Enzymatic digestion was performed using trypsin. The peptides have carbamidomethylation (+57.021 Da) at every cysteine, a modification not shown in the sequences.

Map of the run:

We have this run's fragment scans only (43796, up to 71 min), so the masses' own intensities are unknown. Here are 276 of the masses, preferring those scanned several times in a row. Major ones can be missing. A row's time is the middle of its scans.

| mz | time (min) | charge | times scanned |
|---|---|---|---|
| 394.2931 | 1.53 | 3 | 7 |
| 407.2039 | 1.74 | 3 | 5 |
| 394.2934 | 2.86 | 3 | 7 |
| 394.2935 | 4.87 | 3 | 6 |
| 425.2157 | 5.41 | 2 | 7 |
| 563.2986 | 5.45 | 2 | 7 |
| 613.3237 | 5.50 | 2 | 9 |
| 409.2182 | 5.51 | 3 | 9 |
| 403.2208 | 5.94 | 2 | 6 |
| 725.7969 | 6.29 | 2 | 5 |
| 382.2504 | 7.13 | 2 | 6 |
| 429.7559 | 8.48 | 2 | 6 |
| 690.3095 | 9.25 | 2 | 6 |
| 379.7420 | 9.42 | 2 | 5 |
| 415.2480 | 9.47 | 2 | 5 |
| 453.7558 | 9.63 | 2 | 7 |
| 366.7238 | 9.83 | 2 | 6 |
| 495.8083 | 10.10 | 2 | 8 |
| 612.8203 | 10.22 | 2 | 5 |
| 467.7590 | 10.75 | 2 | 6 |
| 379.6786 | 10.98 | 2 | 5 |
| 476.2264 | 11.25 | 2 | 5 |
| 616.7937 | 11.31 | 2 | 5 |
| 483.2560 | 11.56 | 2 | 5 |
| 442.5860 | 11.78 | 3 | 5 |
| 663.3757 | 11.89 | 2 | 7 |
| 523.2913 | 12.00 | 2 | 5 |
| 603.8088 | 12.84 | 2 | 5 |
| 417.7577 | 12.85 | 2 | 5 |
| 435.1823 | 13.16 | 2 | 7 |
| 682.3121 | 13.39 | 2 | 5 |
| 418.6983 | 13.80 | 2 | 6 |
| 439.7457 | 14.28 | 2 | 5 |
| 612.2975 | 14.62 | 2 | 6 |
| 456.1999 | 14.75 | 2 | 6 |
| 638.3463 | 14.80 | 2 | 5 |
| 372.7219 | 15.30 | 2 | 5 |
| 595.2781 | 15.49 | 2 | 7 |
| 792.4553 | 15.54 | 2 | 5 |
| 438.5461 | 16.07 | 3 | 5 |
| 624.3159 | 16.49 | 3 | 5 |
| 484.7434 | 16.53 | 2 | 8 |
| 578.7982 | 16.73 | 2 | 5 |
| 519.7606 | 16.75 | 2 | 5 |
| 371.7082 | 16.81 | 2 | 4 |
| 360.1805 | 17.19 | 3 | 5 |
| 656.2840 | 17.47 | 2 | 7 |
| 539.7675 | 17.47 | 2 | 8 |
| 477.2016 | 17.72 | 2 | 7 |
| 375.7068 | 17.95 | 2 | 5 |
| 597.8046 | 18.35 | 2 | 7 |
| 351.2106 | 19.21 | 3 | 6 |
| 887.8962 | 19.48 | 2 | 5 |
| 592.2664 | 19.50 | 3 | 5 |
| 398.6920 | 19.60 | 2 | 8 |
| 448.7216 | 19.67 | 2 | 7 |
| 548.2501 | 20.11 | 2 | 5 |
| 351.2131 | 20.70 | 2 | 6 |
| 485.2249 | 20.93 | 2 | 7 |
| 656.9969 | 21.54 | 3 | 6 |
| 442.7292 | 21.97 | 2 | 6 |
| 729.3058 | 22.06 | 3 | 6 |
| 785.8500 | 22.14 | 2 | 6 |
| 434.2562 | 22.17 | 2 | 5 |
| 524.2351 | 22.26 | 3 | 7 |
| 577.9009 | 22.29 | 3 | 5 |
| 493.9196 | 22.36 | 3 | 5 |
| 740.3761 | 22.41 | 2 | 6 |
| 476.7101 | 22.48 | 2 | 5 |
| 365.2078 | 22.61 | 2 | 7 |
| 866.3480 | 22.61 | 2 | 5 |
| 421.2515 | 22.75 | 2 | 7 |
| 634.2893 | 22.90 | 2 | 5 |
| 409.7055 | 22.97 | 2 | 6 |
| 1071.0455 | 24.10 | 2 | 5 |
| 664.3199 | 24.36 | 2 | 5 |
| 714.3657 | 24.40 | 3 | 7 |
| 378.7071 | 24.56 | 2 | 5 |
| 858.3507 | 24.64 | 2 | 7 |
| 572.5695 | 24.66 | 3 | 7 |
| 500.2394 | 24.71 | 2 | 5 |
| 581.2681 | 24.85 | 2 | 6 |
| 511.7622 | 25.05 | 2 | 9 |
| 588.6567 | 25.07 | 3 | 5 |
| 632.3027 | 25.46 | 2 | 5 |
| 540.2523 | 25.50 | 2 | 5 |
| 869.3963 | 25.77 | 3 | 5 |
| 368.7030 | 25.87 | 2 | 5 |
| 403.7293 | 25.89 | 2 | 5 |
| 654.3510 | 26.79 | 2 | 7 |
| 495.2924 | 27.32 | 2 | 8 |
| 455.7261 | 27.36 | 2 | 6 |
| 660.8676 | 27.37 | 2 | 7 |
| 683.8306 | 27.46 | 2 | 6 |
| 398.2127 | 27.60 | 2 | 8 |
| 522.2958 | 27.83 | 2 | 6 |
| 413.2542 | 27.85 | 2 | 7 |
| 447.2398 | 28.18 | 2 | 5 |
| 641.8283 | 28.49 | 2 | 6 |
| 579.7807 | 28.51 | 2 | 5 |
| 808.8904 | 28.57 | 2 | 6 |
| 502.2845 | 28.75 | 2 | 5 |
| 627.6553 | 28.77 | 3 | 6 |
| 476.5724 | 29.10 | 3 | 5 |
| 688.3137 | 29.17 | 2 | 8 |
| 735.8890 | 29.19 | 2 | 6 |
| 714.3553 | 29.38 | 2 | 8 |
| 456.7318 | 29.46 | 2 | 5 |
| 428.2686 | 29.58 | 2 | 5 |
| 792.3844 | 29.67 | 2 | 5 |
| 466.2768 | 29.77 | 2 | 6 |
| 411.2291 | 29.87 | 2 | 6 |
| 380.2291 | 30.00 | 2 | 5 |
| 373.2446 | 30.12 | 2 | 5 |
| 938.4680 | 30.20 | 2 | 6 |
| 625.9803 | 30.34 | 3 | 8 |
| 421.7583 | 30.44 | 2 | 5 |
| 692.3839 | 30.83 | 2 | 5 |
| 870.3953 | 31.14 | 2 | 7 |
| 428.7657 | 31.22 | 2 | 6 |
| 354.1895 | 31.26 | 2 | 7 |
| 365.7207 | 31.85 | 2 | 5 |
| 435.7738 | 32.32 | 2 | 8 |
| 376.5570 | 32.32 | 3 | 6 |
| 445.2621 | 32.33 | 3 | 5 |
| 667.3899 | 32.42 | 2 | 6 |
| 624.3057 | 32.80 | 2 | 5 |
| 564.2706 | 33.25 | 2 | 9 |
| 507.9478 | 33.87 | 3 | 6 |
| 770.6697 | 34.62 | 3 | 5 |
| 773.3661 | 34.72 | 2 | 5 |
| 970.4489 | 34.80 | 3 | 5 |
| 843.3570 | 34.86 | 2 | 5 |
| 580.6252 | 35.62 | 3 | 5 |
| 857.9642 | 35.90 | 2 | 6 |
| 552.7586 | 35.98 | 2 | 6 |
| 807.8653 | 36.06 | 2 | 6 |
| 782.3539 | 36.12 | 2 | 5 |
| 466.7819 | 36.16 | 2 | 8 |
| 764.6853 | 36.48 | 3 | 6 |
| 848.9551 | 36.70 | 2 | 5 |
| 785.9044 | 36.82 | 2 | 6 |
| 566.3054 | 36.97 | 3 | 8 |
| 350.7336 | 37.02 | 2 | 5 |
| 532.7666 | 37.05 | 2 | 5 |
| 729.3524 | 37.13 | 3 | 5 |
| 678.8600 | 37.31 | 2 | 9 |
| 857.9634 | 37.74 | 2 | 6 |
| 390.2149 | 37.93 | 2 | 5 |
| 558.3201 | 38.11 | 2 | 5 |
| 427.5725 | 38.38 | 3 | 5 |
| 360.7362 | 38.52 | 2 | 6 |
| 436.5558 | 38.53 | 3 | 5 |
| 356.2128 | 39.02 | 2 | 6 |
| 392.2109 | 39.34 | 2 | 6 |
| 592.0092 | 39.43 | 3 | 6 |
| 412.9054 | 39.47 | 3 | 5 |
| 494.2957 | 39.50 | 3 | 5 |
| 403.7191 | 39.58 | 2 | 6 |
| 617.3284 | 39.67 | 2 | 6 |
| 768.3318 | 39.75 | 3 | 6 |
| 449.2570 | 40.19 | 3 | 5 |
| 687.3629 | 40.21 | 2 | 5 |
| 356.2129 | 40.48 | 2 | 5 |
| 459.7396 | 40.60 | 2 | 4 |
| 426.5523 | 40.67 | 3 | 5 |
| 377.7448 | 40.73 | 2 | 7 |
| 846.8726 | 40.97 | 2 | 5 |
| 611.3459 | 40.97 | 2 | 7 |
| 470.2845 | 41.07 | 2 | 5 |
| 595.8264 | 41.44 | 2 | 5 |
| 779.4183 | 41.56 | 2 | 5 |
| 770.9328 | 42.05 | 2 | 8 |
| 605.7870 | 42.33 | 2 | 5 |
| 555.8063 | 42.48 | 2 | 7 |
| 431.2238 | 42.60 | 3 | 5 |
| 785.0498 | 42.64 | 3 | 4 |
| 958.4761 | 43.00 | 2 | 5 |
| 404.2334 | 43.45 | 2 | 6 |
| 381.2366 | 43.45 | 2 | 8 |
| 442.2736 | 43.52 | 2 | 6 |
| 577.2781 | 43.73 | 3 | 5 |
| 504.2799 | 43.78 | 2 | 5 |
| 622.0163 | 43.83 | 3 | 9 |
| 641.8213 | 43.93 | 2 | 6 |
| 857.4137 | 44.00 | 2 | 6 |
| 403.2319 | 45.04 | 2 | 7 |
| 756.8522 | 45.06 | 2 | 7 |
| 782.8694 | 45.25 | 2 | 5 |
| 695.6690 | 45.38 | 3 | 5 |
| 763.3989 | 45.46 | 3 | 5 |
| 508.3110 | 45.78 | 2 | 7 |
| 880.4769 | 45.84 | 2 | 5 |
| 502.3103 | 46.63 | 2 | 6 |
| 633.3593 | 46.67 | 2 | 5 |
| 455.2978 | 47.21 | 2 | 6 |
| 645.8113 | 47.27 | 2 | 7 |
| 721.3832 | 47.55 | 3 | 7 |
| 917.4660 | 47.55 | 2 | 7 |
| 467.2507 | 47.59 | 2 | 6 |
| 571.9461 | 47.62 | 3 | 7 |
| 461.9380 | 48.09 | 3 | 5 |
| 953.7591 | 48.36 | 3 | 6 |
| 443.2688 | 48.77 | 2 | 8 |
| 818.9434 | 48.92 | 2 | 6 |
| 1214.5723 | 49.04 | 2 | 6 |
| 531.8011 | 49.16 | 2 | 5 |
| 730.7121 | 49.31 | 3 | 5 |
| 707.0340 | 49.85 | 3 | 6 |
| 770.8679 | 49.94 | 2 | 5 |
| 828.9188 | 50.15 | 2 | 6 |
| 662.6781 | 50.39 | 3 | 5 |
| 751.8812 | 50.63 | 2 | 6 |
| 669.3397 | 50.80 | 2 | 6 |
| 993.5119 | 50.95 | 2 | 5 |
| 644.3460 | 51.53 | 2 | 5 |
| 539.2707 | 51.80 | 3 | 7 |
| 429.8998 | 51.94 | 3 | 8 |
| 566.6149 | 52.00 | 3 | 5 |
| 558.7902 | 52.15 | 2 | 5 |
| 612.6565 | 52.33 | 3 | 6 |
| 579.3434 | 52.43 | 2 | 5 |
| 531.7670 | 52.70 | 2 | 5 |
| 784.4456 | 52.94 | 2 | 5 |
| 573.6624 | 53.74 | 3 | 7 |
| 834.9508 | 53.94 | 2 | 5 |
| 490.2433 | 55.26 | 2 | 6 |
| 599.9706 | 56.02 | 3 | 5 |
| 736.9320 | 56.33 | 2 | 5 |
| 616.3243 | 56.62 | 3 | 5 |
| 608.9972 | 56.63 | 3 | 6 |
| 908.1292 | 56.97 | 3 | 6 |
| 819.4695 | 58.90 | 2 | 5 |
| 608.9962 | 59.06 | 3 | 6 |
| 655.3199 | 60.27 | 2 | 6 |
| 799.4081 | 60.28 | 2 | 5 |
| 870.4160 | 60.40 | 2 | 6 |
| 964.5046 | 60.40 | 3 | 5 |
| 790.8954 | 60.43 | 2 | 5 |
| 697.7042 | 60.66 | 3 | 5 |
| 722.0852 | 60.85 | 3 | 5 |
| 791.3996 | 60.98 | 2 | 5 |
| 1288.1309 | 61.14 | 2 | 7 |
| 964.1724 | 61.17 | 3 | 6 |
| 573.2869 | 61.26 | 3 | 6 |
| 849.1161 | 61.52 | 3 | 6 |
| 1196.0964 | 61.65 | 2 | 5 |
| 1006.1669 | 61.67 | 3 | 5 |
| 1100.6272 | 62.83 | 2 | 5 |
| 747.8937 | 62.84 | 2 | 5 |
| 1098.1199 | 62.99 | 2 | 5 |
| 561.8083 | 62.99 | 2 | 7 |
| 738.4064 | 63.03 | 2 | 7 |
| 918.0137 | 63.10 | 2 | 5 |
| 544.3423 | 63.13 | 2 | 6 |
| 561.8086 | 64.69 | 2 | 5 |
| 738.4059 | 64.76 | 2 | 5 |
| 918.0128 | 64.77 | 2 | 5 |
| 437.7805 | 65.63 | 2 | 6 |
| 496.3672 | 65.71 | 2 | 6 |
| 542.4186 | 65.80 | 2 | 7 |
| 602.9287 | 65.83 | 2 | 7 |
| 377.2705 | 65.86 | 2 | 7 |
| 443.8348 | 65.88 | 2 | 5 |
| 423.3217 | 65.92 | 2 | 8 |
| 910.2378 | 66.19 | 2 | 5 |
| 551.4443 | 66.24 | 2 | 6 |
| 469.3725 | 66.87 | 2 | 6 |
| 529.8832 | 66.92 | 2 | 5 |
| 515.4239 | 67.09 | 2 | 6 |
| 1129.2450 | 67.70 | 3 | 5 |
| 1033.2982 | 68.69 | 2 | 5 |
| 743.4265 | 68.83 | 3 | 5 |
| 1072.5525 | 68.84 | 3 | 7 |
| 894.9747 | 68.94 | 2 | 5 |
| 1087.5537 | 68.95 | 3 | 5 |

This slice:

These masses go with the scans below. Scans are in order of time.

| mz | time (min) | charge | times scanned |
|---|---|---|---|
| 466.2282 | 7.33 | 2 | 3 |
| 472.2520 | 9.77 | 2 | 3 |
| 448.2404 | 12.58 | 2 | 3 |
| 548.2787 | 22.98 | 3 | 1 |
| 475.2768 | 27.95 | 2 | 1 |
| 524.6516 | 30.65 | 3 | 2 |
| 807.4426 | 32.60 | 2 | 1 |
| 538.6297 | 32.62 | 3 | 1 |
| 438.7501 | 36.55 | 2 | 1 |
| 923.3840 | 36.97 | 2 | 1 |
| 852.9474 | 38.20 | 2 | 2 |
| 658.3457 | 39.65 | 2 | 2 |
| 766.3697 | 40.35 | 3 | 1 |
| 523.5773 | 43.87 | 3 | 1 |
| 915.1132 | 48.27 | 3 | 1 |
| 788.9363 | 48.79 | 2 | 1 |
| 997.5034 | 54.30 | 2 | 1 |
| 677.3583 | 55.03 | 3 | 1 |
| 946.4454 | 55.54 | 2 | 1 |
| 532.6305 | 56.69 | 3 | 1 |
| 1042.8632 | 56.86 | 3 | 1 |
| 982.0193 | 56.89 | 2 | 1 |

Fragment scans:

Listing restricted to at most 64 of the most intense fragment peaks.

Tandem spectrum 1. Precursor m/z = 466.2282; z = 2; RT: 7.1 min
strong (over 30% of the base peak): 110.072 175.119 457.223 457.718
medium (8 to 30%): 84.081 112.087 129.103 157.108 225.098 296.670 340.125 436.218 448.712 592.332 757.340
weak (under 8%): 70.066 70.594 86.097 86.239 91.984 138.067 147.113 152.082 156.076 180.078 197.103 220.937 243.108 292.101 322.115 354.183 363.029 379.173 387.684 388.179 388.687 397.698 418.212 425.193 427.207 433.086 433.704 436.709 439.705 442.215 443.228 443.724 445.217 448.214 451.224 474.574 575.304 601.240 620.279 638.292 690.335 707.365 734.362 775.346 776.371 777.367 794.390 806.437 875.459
Assignments:
110.072 imm H
112.087 imm R-NH3
157.108 y1-H2O+
175.119 y1+
197.103 a2+
225.098 b2+
296.670 y4++
322.115 b3-H2O+
340.125 b3+
354.183 y5++
379.173 b6++
397.698 y6++
457.223 prec-H2O++
457.718 prec-NH3++
575.304 y4-NH3+
592.332 y4+
601.240 b5+
690.335 y5-NH3+
707.365 y5+
757.340 b6+
777.367 y6-NH3+
794.390 y6+
Rank 1: HSDNFRR - highly likely

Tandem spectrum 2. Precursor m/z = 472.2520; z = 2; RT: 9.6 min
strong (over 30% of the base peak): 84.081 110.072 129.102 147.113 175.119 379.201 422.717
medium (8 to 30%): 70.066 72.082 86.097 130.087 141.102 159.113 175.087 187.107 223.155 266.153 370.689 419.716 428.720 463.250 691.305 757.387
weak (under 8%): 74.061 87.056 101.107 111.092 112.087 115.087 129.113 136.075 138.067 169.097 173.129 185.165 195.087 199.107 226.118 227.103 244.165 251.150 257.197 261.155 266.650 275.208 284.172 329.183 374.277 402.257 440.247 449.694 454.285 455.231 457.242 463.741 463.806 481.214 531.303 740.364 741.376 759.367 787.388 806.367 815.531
Assignments: none
Rank 1: unknown

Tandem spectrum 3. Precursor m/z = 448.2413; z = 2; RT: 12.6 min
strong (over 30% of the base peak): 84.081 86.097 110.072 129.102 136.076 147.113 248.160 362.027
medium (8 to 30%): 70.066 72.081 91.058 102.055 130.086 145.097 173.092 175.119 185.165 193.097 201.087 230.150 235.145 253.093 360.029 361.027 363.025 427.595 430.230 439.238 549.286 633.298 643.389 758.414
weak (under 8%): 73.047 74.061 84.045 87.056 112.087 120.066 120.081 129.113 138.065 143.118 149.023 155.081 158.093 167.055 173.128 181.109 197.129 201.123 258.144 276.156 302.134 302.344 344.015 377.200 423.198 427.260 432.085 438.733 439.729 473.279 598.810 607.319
Assignments:
72.081 imm V
84.045 imm Q-NH3
86.097 imm L/I
110.072 imm H
112.087 imm R-NH3
129.113 imm R
158.093 y1-NH3+
175.119 y1+
253.093 b2+
423.198 b4+
439.238 prec-H2O++
439.729 prec-NH3++
473.279 y4+
643.389 y6+
758.414 y7+
Rank 1: HDGLVAQR - about even

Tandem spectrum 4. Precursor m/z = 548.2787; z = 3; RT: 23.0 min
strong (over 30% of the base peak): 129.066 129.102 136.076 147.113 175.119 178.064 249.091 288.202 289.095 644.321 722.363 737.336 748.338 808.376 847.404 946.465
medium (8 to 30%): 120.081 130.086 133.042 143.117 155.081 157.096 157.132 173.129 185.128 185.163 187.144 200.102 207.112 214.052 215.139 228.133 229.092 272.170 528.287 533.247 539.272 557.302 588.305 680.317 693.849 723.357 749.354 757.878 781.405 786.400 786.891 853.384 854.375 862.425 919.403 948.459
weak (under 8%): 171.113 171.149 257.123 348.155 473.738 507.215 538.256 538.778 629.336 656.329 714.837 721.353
Assignments:
129.066 b2+
129.102 y1-H2O+
130.086 y1-NH3+
133.042 imm C(cam)
147.113 y1+
200.102 b3+
228.133 internal AGV
257.123 b4+
473.738 y8++
507.215 y4+
644.321 y11++
693.849 y12++
722.363 y13++
757.878 y14++
786.400 y15++
946.465 y8+
Rank 1: AGAGVNNIPVKDCAEK - almost certain

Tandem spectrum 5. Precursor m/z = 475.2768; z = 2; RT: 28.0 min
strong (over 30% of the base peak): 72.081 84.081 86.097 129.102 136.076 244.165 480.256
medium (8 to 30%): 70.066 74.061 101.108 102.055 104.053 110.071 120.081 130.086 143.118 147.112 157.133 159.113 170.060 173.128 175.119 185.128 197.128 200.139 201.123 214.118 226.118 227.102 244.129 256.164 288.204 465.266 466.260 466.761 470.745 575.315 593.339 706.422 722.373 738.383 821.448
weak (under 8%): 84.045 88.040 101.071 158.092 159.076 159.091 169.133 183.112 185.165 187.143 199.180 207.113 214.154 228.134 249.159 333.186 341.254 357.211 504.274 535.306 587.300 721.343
Assignments:
74.061 imm T
84.081 imm K-NH3
86.097 imm L/I
88.040 imm D
101.108 a1+
120.081 imm F
158.092 y1-NH3+
175.119 y1+
226.118 b2-H2O+
227.102 b2-NH3+
244.129 b2+
333.186 y3+
357.211 b3+
466.761 prec-NH3++
480.256 y4+
593.339 y5+
706.422 y6+
821.448 y7+
Rank 1: KDLIFTGR - almost certain

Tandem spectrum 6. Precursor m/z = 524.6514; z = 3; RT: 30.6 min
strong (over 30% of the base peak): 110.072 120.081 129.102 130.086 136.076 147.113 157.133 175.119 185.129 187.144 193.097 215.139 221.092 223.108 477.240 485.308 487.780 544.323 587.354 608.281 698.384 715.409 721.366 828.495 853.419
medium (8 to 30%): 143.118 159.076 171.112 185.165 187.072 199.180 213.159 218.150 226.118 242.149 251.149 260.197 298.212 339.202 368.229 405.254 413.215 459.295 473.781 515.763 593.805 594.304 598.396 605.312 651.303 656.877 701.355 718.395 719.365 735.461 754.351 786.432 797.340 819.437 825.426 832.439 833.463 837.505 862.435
Assignments:
110.072 imm H
129.102 y1-H2O+
130.086 y1-NH3+
147.113 y1+
260.197 y2+
339.202 internal IPQ
368.229 y6++
485.308 y4+
487.780 b8++
544.323 b9++
587.354 y10++
598.396 y5+
656.877 b11++
Rank 1: NRKPELVHIPQLK - almost certain

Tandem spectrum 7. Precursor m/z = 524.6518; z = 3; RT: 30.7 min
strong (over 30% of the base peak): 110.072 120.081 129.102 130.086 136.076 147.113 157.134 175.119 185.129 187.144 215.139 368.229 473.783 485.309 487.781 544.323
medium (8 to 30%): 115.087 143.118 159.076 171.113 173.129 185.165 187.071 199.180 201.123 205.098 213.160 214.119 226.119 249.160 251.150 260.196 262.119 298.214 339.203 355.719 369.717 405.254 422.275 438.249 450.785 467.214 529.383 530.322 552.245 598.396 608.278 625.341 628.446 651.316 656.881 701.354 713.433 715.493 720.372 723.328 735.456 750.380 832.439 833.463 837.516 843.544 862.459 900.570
Same precursor as scan 6 and at about the same time. Shared peaks include scan 6's b8++, b9++, b11++, y1+, y2+, y4+, y5+ and y6++.
Assignments:
110.072 imm H
129.102 y1-H2O+
130.086 y1-NH3+
147.113 y1+
260.196 y2+
339.203 internal IPQ
368.229 y6++
369.717 b6++
485.309 y4+
487.781 b8++
544.323 b9++
598.396 y5+
625.341 b5+
656.881 b11++
735.456 y6+
Rank 1: NRKPELVHIPQLK - almost certain

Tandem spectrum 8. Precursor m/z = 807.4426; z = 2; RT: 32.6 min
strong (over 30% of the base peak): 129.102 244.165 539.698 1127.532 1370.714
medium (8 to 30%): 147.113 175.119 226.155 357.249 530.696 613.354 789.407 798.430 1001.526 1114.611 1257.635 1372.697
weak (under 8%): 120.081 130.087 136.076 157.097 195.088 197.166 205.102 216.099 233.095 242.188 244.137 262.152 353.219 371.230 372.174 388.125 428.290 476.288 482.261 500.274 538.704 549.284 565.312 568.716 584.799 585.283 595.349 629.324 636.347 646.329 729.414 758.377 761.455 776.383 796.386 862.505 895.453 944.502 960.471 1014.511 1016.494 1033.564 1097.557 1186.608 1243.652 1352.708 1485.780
Assignments:
129.102 y1-H2O+
130.087 y1-NH3+
147.113 y1+
216.099 internal SQ
226.155 y2-H2O+
242.188 b2+
244.165 y2+
353.219 b3-H2O+
357.249 y3+
371.230 b3+
372.174 internal LEE
428.290 y4+
482.261 b4-H2O+
500.274 b4+
549.284 b10-H2O++
584.799 b11-H2O++
585.283 b11-NH3++
595.349 b5-H2O+
613.354 b5+
629.324 b12++
729.414 y7+
798.430 prec-H2O++
944.502 y9+
1001.526 y10+
1014.511 b9+
1097.557 b10-H2O+
1114.611 y11+
1186.608 b11+
1243.652 y12+
1257.635 b12+
1352.708 b13-H2O+
1370.714 b13+
1372.697 y13+
1485.780 y14+
Rank 1: KLEELGSQETAALPK - almost certain

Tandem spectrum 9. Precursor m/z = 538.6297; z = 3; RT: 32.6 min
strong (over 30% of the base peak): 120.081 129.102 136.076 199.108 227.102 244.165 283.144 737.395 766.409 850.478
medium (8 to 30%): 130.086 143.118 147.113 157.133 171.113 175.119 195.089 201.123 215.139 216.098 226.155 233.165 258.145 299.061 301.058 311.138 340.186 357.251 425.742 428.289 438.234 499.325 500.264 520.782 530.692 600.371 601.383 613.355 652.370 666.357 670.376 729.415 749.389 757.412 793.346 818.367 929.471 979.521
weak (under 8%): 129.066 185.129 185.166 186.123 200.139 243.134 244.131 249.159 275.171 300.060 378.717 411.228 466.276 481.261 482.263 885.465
Same neutral mass as scan 8, in a different charge state and at about the same time. Shared peaks include scan 8's b5+, y1+, y2+, y3+, y4+ and y7+.
Assignments:
129.102 y1-H2O+
130.086 y1-NH3+
147.113 y1+
226.155 y2-H2O+
244.131 internal TAA
244.165 y2+
258.145 internal LGS
357.251 y3+
428.289 y4+
482.263 b4-H2O+
499.325 y5+
600.371 y6+
613.355 b5+
652.370 b6-H2O+
670.376 b6+
729.415 y7+
757.412 b7+
885.465 b8+
Rank 1: KLEELGSQETAALPK - almost certain

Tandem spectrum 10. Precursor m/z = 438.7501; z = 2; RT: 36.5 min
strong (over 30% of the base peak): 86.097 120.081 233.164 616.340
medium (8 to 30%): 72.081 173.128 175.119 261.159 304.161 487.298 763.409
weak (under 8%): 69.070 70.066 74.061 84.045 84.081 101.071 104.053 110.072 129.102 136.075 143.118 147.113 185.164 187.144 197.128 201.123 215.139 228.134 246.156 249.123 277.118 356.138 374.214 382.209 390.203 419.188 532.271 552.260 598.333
Assignments:
84.045 imm E-H2O
86.097 imm L/I
101.071 imm Q
120.081 imm F
175.119 y1+
233.164 a2+
246.156 y2+
249.123 internal FE-CO
261.159 b2+
277.118 internal FE
374.214 y3+
382.209 y6++
390.203 b3+
487.298 y4+
598.333 y5-H2O+
616.340 y5+
763.409 y6+
Rank 1: IFELQAR - almost certain

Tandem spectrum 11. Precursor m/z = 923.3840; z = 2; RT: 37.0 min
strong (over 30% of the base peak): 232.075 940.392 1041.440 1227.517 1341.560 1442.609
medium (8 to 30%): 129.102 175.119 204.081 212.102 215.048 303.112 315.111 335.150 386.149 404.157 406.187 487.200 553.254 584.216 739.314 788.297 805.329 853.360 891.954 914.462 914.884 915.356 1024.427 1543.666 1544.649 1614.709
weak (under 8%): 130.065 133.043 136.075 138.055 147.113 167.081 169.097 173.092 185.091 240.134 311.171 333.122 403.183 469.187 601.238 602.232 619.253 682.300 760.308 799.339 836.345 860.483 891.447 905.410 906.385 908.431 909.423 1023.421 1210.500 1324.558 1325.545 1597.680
Assignments:
133.043 imm C(cam)
173.092 internal AT
175.119 y1+
204.081 a2+
232.075 b2+
303.112 b3+
315.111 internal CAT-H2O
333.122 internal CAT
335.150 y2+
386.149 b4-H2O+
404.157 b4+
406.187 y3+
487.200 b5-H2O+
553.254 y4+
601.238 b6-H2O+
619.253 b6+
682.300 y5+
739.314 y6+
788.297 b7-NH3+
799.339 y14-NH3++
805.329 b7+
853.360 y7+
940.392 y8+
1023.421 y9-H2O+
1041.440 y9+
1210.500 y10-NH3+
1227.517 y10+
1341.560 y11+
1442.609 y12+
1543.666 y13+
1597.680 y14-NH3+
Rank 1: ACATTNWTSNGEFACR - almost certain

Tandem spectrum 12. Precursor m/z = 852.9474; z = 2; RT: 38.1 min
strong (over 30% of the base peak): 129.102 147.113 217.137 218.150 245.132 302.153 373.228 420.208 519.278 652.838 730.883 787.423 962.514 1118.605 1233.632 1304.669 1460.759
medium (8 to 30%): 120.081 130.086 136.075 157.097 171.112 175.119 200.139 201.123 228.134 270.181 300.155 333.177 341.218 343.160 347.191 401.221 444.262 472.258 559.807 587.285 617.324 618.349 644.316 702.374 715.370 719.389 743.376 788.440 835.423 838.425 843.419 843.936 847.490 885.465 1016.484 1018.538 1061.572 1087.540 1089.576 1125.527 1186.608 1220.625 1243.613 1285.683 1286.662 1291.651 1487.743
Assignments:
129.102 y1-H2O+
130.086 y1-NH3+
147.113 y1+
171.112 b2+
300.155 b3+
347.191 y3+
843.936 prec-NH3++
1018.538 y9+
1089.576 y10+
1220.625 y11+
1291.651 y12+
Rank 1: LGELAMADKESIVAEK isolated at M+1 - more likely than not; alternatively LGELAMADKESIVEAK isolated at M+1 - less likely
Two adjacent residues could be the other way round.

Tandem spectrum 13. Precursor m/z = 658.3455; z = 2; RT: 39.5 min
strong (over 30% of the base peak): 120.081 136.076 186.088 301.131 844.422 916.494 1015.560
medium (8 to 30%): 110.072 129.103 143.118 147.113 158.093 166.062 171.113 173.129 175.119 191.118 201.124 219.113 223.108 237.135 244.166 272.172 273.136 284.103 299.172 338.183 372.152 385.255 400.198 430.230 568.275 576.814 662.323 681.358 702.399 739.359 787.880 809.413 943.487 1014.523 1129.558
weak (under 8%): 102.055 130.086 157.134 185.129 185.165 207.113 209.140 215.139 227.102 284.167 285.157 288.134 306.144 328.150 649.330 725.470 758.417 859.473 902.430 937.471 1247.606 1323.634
Assignments:
102.055 imm E
110.072 imm H
136.076 imm Y
158.093 y1-NH3+
175.119 y1+
209.140 internal HV-CO
237.135 internal HV
272.172 y2+
273.136 a2+
301.131 b2+
385.255 y3+
400.198 b3+
576.814 y10++
758.417 y6+
859.473 y7+
916.494 y8+
1015.560 y9+
Rank 1: YHVGTMIEIPR - almost certain

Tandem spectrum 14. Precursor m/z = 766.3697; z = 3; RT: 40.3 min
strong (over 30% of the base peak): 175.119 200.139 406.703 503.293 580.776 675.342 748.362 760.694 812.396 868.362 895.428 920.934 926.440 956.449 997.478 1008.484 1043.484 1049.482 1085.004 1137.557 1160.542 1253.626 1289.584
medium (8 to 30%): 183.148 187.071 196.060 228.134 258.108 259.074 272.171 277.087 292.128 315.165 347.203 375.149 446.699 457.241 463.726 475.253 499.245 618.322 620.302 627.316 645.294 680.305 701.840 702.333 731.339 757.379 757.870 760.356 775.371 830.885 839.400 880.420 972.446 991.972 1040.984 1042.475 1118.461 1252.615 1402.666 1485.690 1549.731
Assignments:
175.119 y1+
187.071 internal AD
200.139 b2+
228.134 internal GVA
258.108 internal ADA
292.128 internal YQ
315.165 b3+
347.203 y3+
406.703 y8++
457.241 b5+
463.726 y9++
499.245 y10++
503.293 y5+
580.776 y11++
618.322 y6+
620.302 b6+
645.294 y12++
675.342 y7+
701.840 y13++
731.339 b7-NH3+
748.362 b7+
760.356 prec-H2O+++
760.694 prec-NH3+++
775.371 y14++
812.396 y8+
830.885 y15-NH3++
839.400 y15++
895.428 b8+
920.934 y16++
926.440 y9+
956.449 y17++
991.972 y18++
997.478 y10+
1049.482 y19++
1085.004 y20++
1137.557 b10+
1160.542 y11+
1289.584 y12+
1402.666 y13+
1485.690 b13+
1549.731 y14+
Rank 1: KADAAYQFIEYANHGDGVATR - almost certain

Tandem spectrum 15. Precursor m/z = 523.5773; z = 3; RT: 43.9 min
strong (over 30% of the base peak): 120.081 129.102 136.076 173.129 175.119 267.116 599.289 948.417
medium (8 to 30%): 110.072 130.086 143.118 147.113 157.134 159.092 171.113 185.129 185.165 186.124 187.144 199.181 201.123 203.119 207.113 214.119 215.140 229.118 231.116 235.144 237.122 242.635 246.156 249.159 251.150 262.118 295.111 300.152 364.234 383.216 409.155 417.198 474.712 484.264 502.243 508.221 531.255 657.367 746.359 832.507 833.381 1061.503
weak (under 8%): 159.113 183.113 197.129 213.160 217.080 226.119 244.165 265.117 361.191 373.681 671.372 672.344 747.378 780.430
Assignments:
110.072 imm H
120.081 imm F
175.119 y1+
185.165 internal VI-CO
186.124 internal NV-CO
201.123 internal ID-CO
213.160 internal VI
214.119 internal NV
217.080 internal DT
229.118 internal ID
242.635 y4++
246.156 y2+
262.118 internal FN
267.116 a2+
295.111 b2+
300.152 y5++
373.681 y6++
383.216 y3+
409.155 b3+
417.198 y7++
474.712 y8++
484.264 y4+
502.243 prec-CH4SO+++
508.221 b4+
531.255 y9++
599.289 y5+
746.359 y6+
833.381 y7+
948.417 y8+
1061.503 y9+
Rank 1: M[Oxidation]FNVIDSFDTHAR - almost certain

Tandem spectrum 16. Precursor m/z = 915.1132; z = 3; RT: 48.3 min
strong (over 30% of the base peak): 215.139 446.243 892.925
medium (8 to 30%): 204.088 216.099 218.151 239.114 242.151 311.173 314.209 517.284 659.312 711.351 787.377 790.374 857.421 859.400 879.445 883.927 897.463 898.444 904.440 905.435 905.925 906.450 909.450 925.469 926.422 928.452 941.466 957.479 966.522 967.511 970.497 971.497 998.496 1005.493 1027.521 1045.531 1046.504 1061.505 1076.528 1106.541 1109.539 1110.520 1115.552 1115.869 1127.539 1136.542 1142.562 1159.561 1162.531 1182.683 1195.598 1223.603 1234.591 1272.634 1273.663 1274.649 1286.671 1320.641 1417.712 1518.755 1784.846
Assignments:
311.173 b3-H2O+
711.351 y6+
883.927 y16-H2O++
892.925 y16++
928.452 y17++
941.466 y8+
957.479 b9+
998.496 y9+
1076.528 y19-H2O++
1109.539 y10-H2O+
1110.520 y10-NH3+
1127.539 y10+
1162.531 y21-H2O++
1784.846 y16+
Rank 1: ISQAATQWAPPTAYQEGMVGPHWSK isolated at M+2 - highly likely

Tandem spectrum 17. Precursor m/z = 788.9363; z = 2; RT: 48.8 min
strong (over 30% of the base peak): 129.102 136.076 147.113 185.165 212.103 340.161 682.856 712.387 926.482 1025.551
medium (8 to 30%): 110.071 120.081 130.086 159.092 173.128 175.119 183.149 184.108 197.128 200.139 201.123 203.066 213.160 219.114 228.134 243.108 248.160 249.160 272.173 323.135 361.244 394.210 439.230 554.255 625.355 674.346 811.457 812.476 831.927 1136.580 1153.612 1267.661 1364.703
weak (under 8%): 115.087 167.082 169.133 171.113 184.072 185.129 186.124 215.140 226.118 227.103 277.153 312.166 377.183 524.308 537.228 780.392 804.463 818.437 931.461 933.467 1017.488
Assignments:
129.102 y1-H2O+
130.086 y1-NH3+
136.076 imm Y
147.113 y1+
184.108 internal PN-CO
185.165 a2+
197.128 internal LT-H2O
200.139 internal QV-CO
212.103 internal PN
213.160 b2+
215.140 internal LT
228.134 internal QV
243.108 internal NQ
248.160 y2+
249.160 internal YL-CO
277.153 internal YL
340.161 internal PNQ
361.244 y3+
439.230 internal PNQV
524.308 y4+
554.255 internal PNQVD
625.355 y5+
674.346 y12-NH3++
682.856 y12++
712.387 y6+
811.457 y7+
926.482 y8+
1025.551 y9+
1136.580 y10-NH3+
1153.612 y10+
1267.661 y11+
1364.703 y12+
Rank 1: VIPNQVDVSTYLTK - almost certain

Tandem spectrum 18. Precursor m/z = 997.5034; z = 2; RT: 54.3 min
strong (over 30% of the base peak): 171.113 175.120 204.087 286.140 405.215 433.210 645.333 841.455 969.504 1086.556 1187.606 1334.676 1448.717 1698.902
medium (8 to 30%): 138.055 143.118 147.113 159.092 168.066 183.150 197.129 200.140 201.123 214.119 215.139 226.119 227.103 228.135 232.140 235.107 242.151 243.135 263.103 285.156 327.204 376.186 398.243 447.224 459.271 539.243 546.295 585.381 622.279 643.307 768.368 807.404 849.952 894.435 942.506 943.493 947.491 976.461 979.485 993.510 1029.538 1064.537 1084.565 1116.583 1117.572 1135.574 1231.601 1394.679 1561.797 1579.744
Assignments:
143.118 a2+
171.113 b2+
175.120 y1+
197.129 internal PV
200.140 internal IN-CO
228.135 internal IN
232.140 y2+
235.107 internal DF-CO
263.103 internal DF
285.156 internal NIG
286.140 b3+
376.186 internal DFI
405.215 a4+
433.210 b4+
459.271 y4+
546.295 b5+
643.307 b6-NH3+
645.333 y6+
807.404 b7+
841.455 y8+
942.506 y9+
1029.538 y10+
1086.556 y11+
1187.606 y12+
1334.676 y13+
1448.717 y14+
1561.797 y15+
Rank 1: AVDFINFTGSTPVGENIGR - almost certain

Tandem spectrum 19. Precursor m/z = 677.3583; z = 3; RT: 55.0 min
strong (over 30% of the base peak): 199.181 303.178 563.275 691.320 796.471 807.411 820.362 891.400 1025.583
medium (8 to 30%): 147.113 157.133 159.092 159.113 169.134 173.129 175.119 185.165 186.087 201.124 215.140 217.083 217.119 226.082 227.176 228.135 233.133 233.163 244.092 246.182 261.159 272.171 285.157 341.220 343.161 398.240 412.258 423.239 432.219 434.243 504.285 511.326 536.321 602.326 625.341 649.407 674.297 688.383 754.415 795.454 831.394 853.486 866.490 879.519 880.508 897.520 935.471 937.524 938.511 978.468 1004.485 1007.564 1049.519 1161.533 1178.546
Assignments:
159.113 a2+
175.119 y1+
303.178 y2+
423.239 b4+
432.219 y3+
504.285 b9-H2O++
536.321 b5+
649.407 b6+
674.297 y5-NH3+
691.320 y5+
796.471 b7+
820.362 y6+
891.400 y7+
897.520 b8+
1004.485 y8+
1007.564 b9-H2O+
1025.583 b9+
Rank 1: SVVHILFTQIAEQMEQR isolated at M+1 - almost certain

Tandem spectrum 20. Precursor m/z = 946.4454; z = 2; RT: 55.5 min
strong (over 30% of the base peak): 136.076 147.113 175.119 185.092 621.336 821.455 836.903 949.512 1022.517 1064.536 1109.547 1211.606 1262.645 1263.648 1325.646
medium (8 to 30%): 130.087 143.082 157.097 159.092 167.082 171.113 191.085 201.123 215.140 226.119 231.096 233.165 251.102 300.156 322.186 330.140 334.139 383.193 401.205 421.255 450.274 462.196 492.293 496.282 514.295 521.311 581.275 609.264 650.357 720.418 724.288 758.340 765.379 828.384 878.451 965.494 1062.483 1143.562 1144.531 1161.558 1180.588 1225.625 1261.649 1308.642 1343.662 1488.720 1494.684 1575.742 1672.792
Assignments:
136.076 imm Y
157.097 internal PS-CO
167.082 internal PS-H2O
171.113 internal AV
175.119 y1+
185.092 internal PS
191.085 a2+
201.123 internal TV
251.102 internal SY
300.156 internal VEA
322.186 y2+
401.205 internal TVEA
421.255 y3+
462.196 internal PSYN
492.293 y4+
609.264 internal PSYNF
621.336 y5+
821.455 y7+
828.384 y14-NH3++
836.903 y14++
949.512 y8+
1064.536 y9+
1211.606 y10+
1325.646 y11+
1488.720 y12+
1575.742 y13+
1672.792 y14+
Rank 1: SMPSYNFDQTVEAVFR isolated at M+1 - almost certain

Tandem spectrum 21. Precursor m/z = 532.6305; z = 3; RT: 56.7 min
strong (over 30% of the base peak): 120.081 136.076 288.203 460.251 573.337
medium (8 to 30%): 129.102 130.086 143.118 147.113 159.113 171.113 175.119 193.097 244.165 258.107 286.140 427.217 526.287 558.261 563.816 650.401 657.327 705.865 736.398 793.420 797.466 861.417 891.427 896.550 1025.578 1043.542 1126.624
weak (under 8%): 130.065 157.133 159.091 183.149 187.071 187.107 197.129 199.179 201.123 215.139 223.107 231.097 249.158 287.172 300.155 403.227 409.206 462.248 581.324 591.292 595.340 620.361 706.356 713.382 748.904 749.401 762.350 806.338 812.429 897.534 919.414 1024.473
Assignments:
120.081 imm F
143.118 a2+
171.113 b2+
175.119 y1+
258.107 internal ADA
286.140 b3+
300.155 internal DAI
563.816 y9++
620.361 y10++
650.401 y5+
748.904 y13++
749.401 y13++ isotope
797.466 y6+
1025.578 y8+
1126.624 y9+
Rank 1: VADAITEVFSLFKR - almost certain

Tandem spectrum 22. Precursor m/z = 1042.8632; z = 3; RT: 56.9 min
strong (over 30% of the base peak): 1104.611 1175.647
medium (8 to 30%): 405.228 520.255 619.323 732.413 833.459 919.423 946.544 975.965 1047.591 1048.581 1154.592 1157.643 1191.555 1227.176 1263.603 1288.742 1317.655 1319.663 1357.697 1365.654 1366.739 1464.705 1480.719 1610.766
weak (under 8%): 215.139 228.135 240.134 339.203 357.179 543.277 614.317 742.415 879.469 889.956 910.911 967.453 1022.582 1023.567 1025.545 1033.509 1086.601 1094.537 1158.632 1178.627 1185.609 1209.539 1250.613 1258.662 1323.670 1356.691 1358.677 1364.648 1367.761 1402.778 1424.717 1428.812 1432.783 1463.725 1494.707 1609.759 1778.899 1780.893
Assignments:
215.139 internal TL
228.135 b3+
357.179 b4+
405.228 y3+
520.255 y4+
543.277 b6+
614.317 b7+
619.323 y5+
732.413 y6+
742.415 b8+
833.459 y7+
910.911 b16-NH3++
919.423 b16++
946.544 y8+
967.453 b17-NH3++
975.965 b17++
1025.545 b10+
1047.591 y9+
1086.601 y10-H2O+
1104.611 y10+
1154.592 b11+
1157.643 y11-H2O+
1158.632 y11-NH3+
1175.647 y11+
1288.742 y12+
1317.655 b12+
1402.778 y13+
1480.719 b13+
1609.759 b14+
1610.766 b14+ isotope
Rank 1: AVGESVAKPWEYYENNIAGTLTLVDVMR isolated at M+1 - almost certain

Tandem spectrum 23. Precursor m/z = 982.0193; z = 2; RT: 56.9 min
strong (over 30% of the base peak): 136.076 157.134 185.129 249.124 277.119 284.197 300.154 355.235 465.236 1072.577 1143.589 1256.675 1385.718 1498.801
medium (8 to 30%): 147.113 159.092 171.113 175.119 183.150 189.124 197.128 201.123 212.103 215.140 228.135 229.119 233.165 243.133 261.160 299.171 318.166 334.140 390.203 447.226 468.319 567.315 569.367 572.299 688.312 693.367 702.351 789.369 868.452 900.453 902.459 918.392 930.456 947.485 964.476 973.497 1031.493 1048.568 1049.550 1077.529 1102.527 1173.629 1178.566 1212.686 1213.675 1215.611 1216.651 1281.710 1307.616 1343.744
Assignments:
157.134 a2+
171.113 y2-H2O+
185.129 b2+
189.124 y2+
197.128 internal LT-H2O
201.123 internal DI-CO
215.140 internal LT
229.119 internal DI
233.165 internal IF-CO
243.133 internal IE
249.124 internal FE-CO
261.160 internal IF
277.119 internal FE
284.197 b3+
300.154 y3-H2O+
318.166 y3+
334.140 internal FEG
355.235 b4+
390.203 internal EIF
447.226 y4-H2O+
465.236 y4+
468.319 b5+
569.367 b6+
572.299 b11++
693.367 b13++
973.497 prec-NH3++
1143.589 b11+
1256.675 b12+
1385.718 b13+
1498.801 b14+
Rank 1: AIVALTEDSKDIEIFEGL - almost certain

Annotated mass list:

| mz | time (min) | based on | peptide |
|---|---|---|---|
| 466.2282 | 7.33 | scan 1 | HSDNFRR |
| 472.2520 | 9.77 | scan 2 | no label |
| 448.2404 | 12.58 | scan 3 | HDGLVAQR (only a guess) |
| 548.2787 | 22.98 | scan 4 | AGAGVNNIPVKDCAEK |
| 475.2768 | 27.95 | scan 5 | KDLIFTGR |
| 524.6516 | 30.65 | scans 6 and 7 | NRKPELVHIPQLK |
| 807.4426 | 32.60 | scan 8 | KLEELGSQETAALPK |
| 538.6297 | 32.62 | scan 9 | KLEELGSQETAALPK |
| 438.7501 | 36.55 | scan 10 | IFELQAR |
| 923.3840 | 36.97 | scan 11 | ACATTNWTSNGEFACR |
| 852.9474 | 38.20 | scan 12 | LGELAMADKESIVAEK isolated at M+1 (uncertain) |
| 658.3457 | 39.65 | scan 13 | YHVGTMIEIPR |
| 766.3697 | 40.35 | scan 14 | KADAAYQFIEYANHGDGVATR |
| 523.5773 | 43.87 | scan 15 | M[Oxidation]FNVIDSFDTHAR |
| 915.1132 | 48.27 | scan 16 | ISQAATQWAPPTAYQEGMVGPHWSK isolated at M+2 |
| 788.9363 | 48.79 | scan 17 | VIPNQVDVSTYLTK |
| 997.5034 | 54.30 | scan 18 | AVDFINFTGSTPVGENIGR |
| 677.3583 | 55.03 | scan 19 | SVVHILFTQIAEQMEQR isolated at M+1 |
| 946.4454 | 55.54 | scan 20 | SMPSYNFDQTVEAVFR isolated at M+1 |
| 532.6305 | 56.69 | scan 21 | VADAITEVFSLFKR |
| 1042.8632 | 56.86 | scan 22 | AVGESVAKPWEYYENNIAGTLTLVDVMR isolated at M+1 |
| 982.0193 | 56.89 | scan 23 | AIVALTEDSKDIEIFEGL |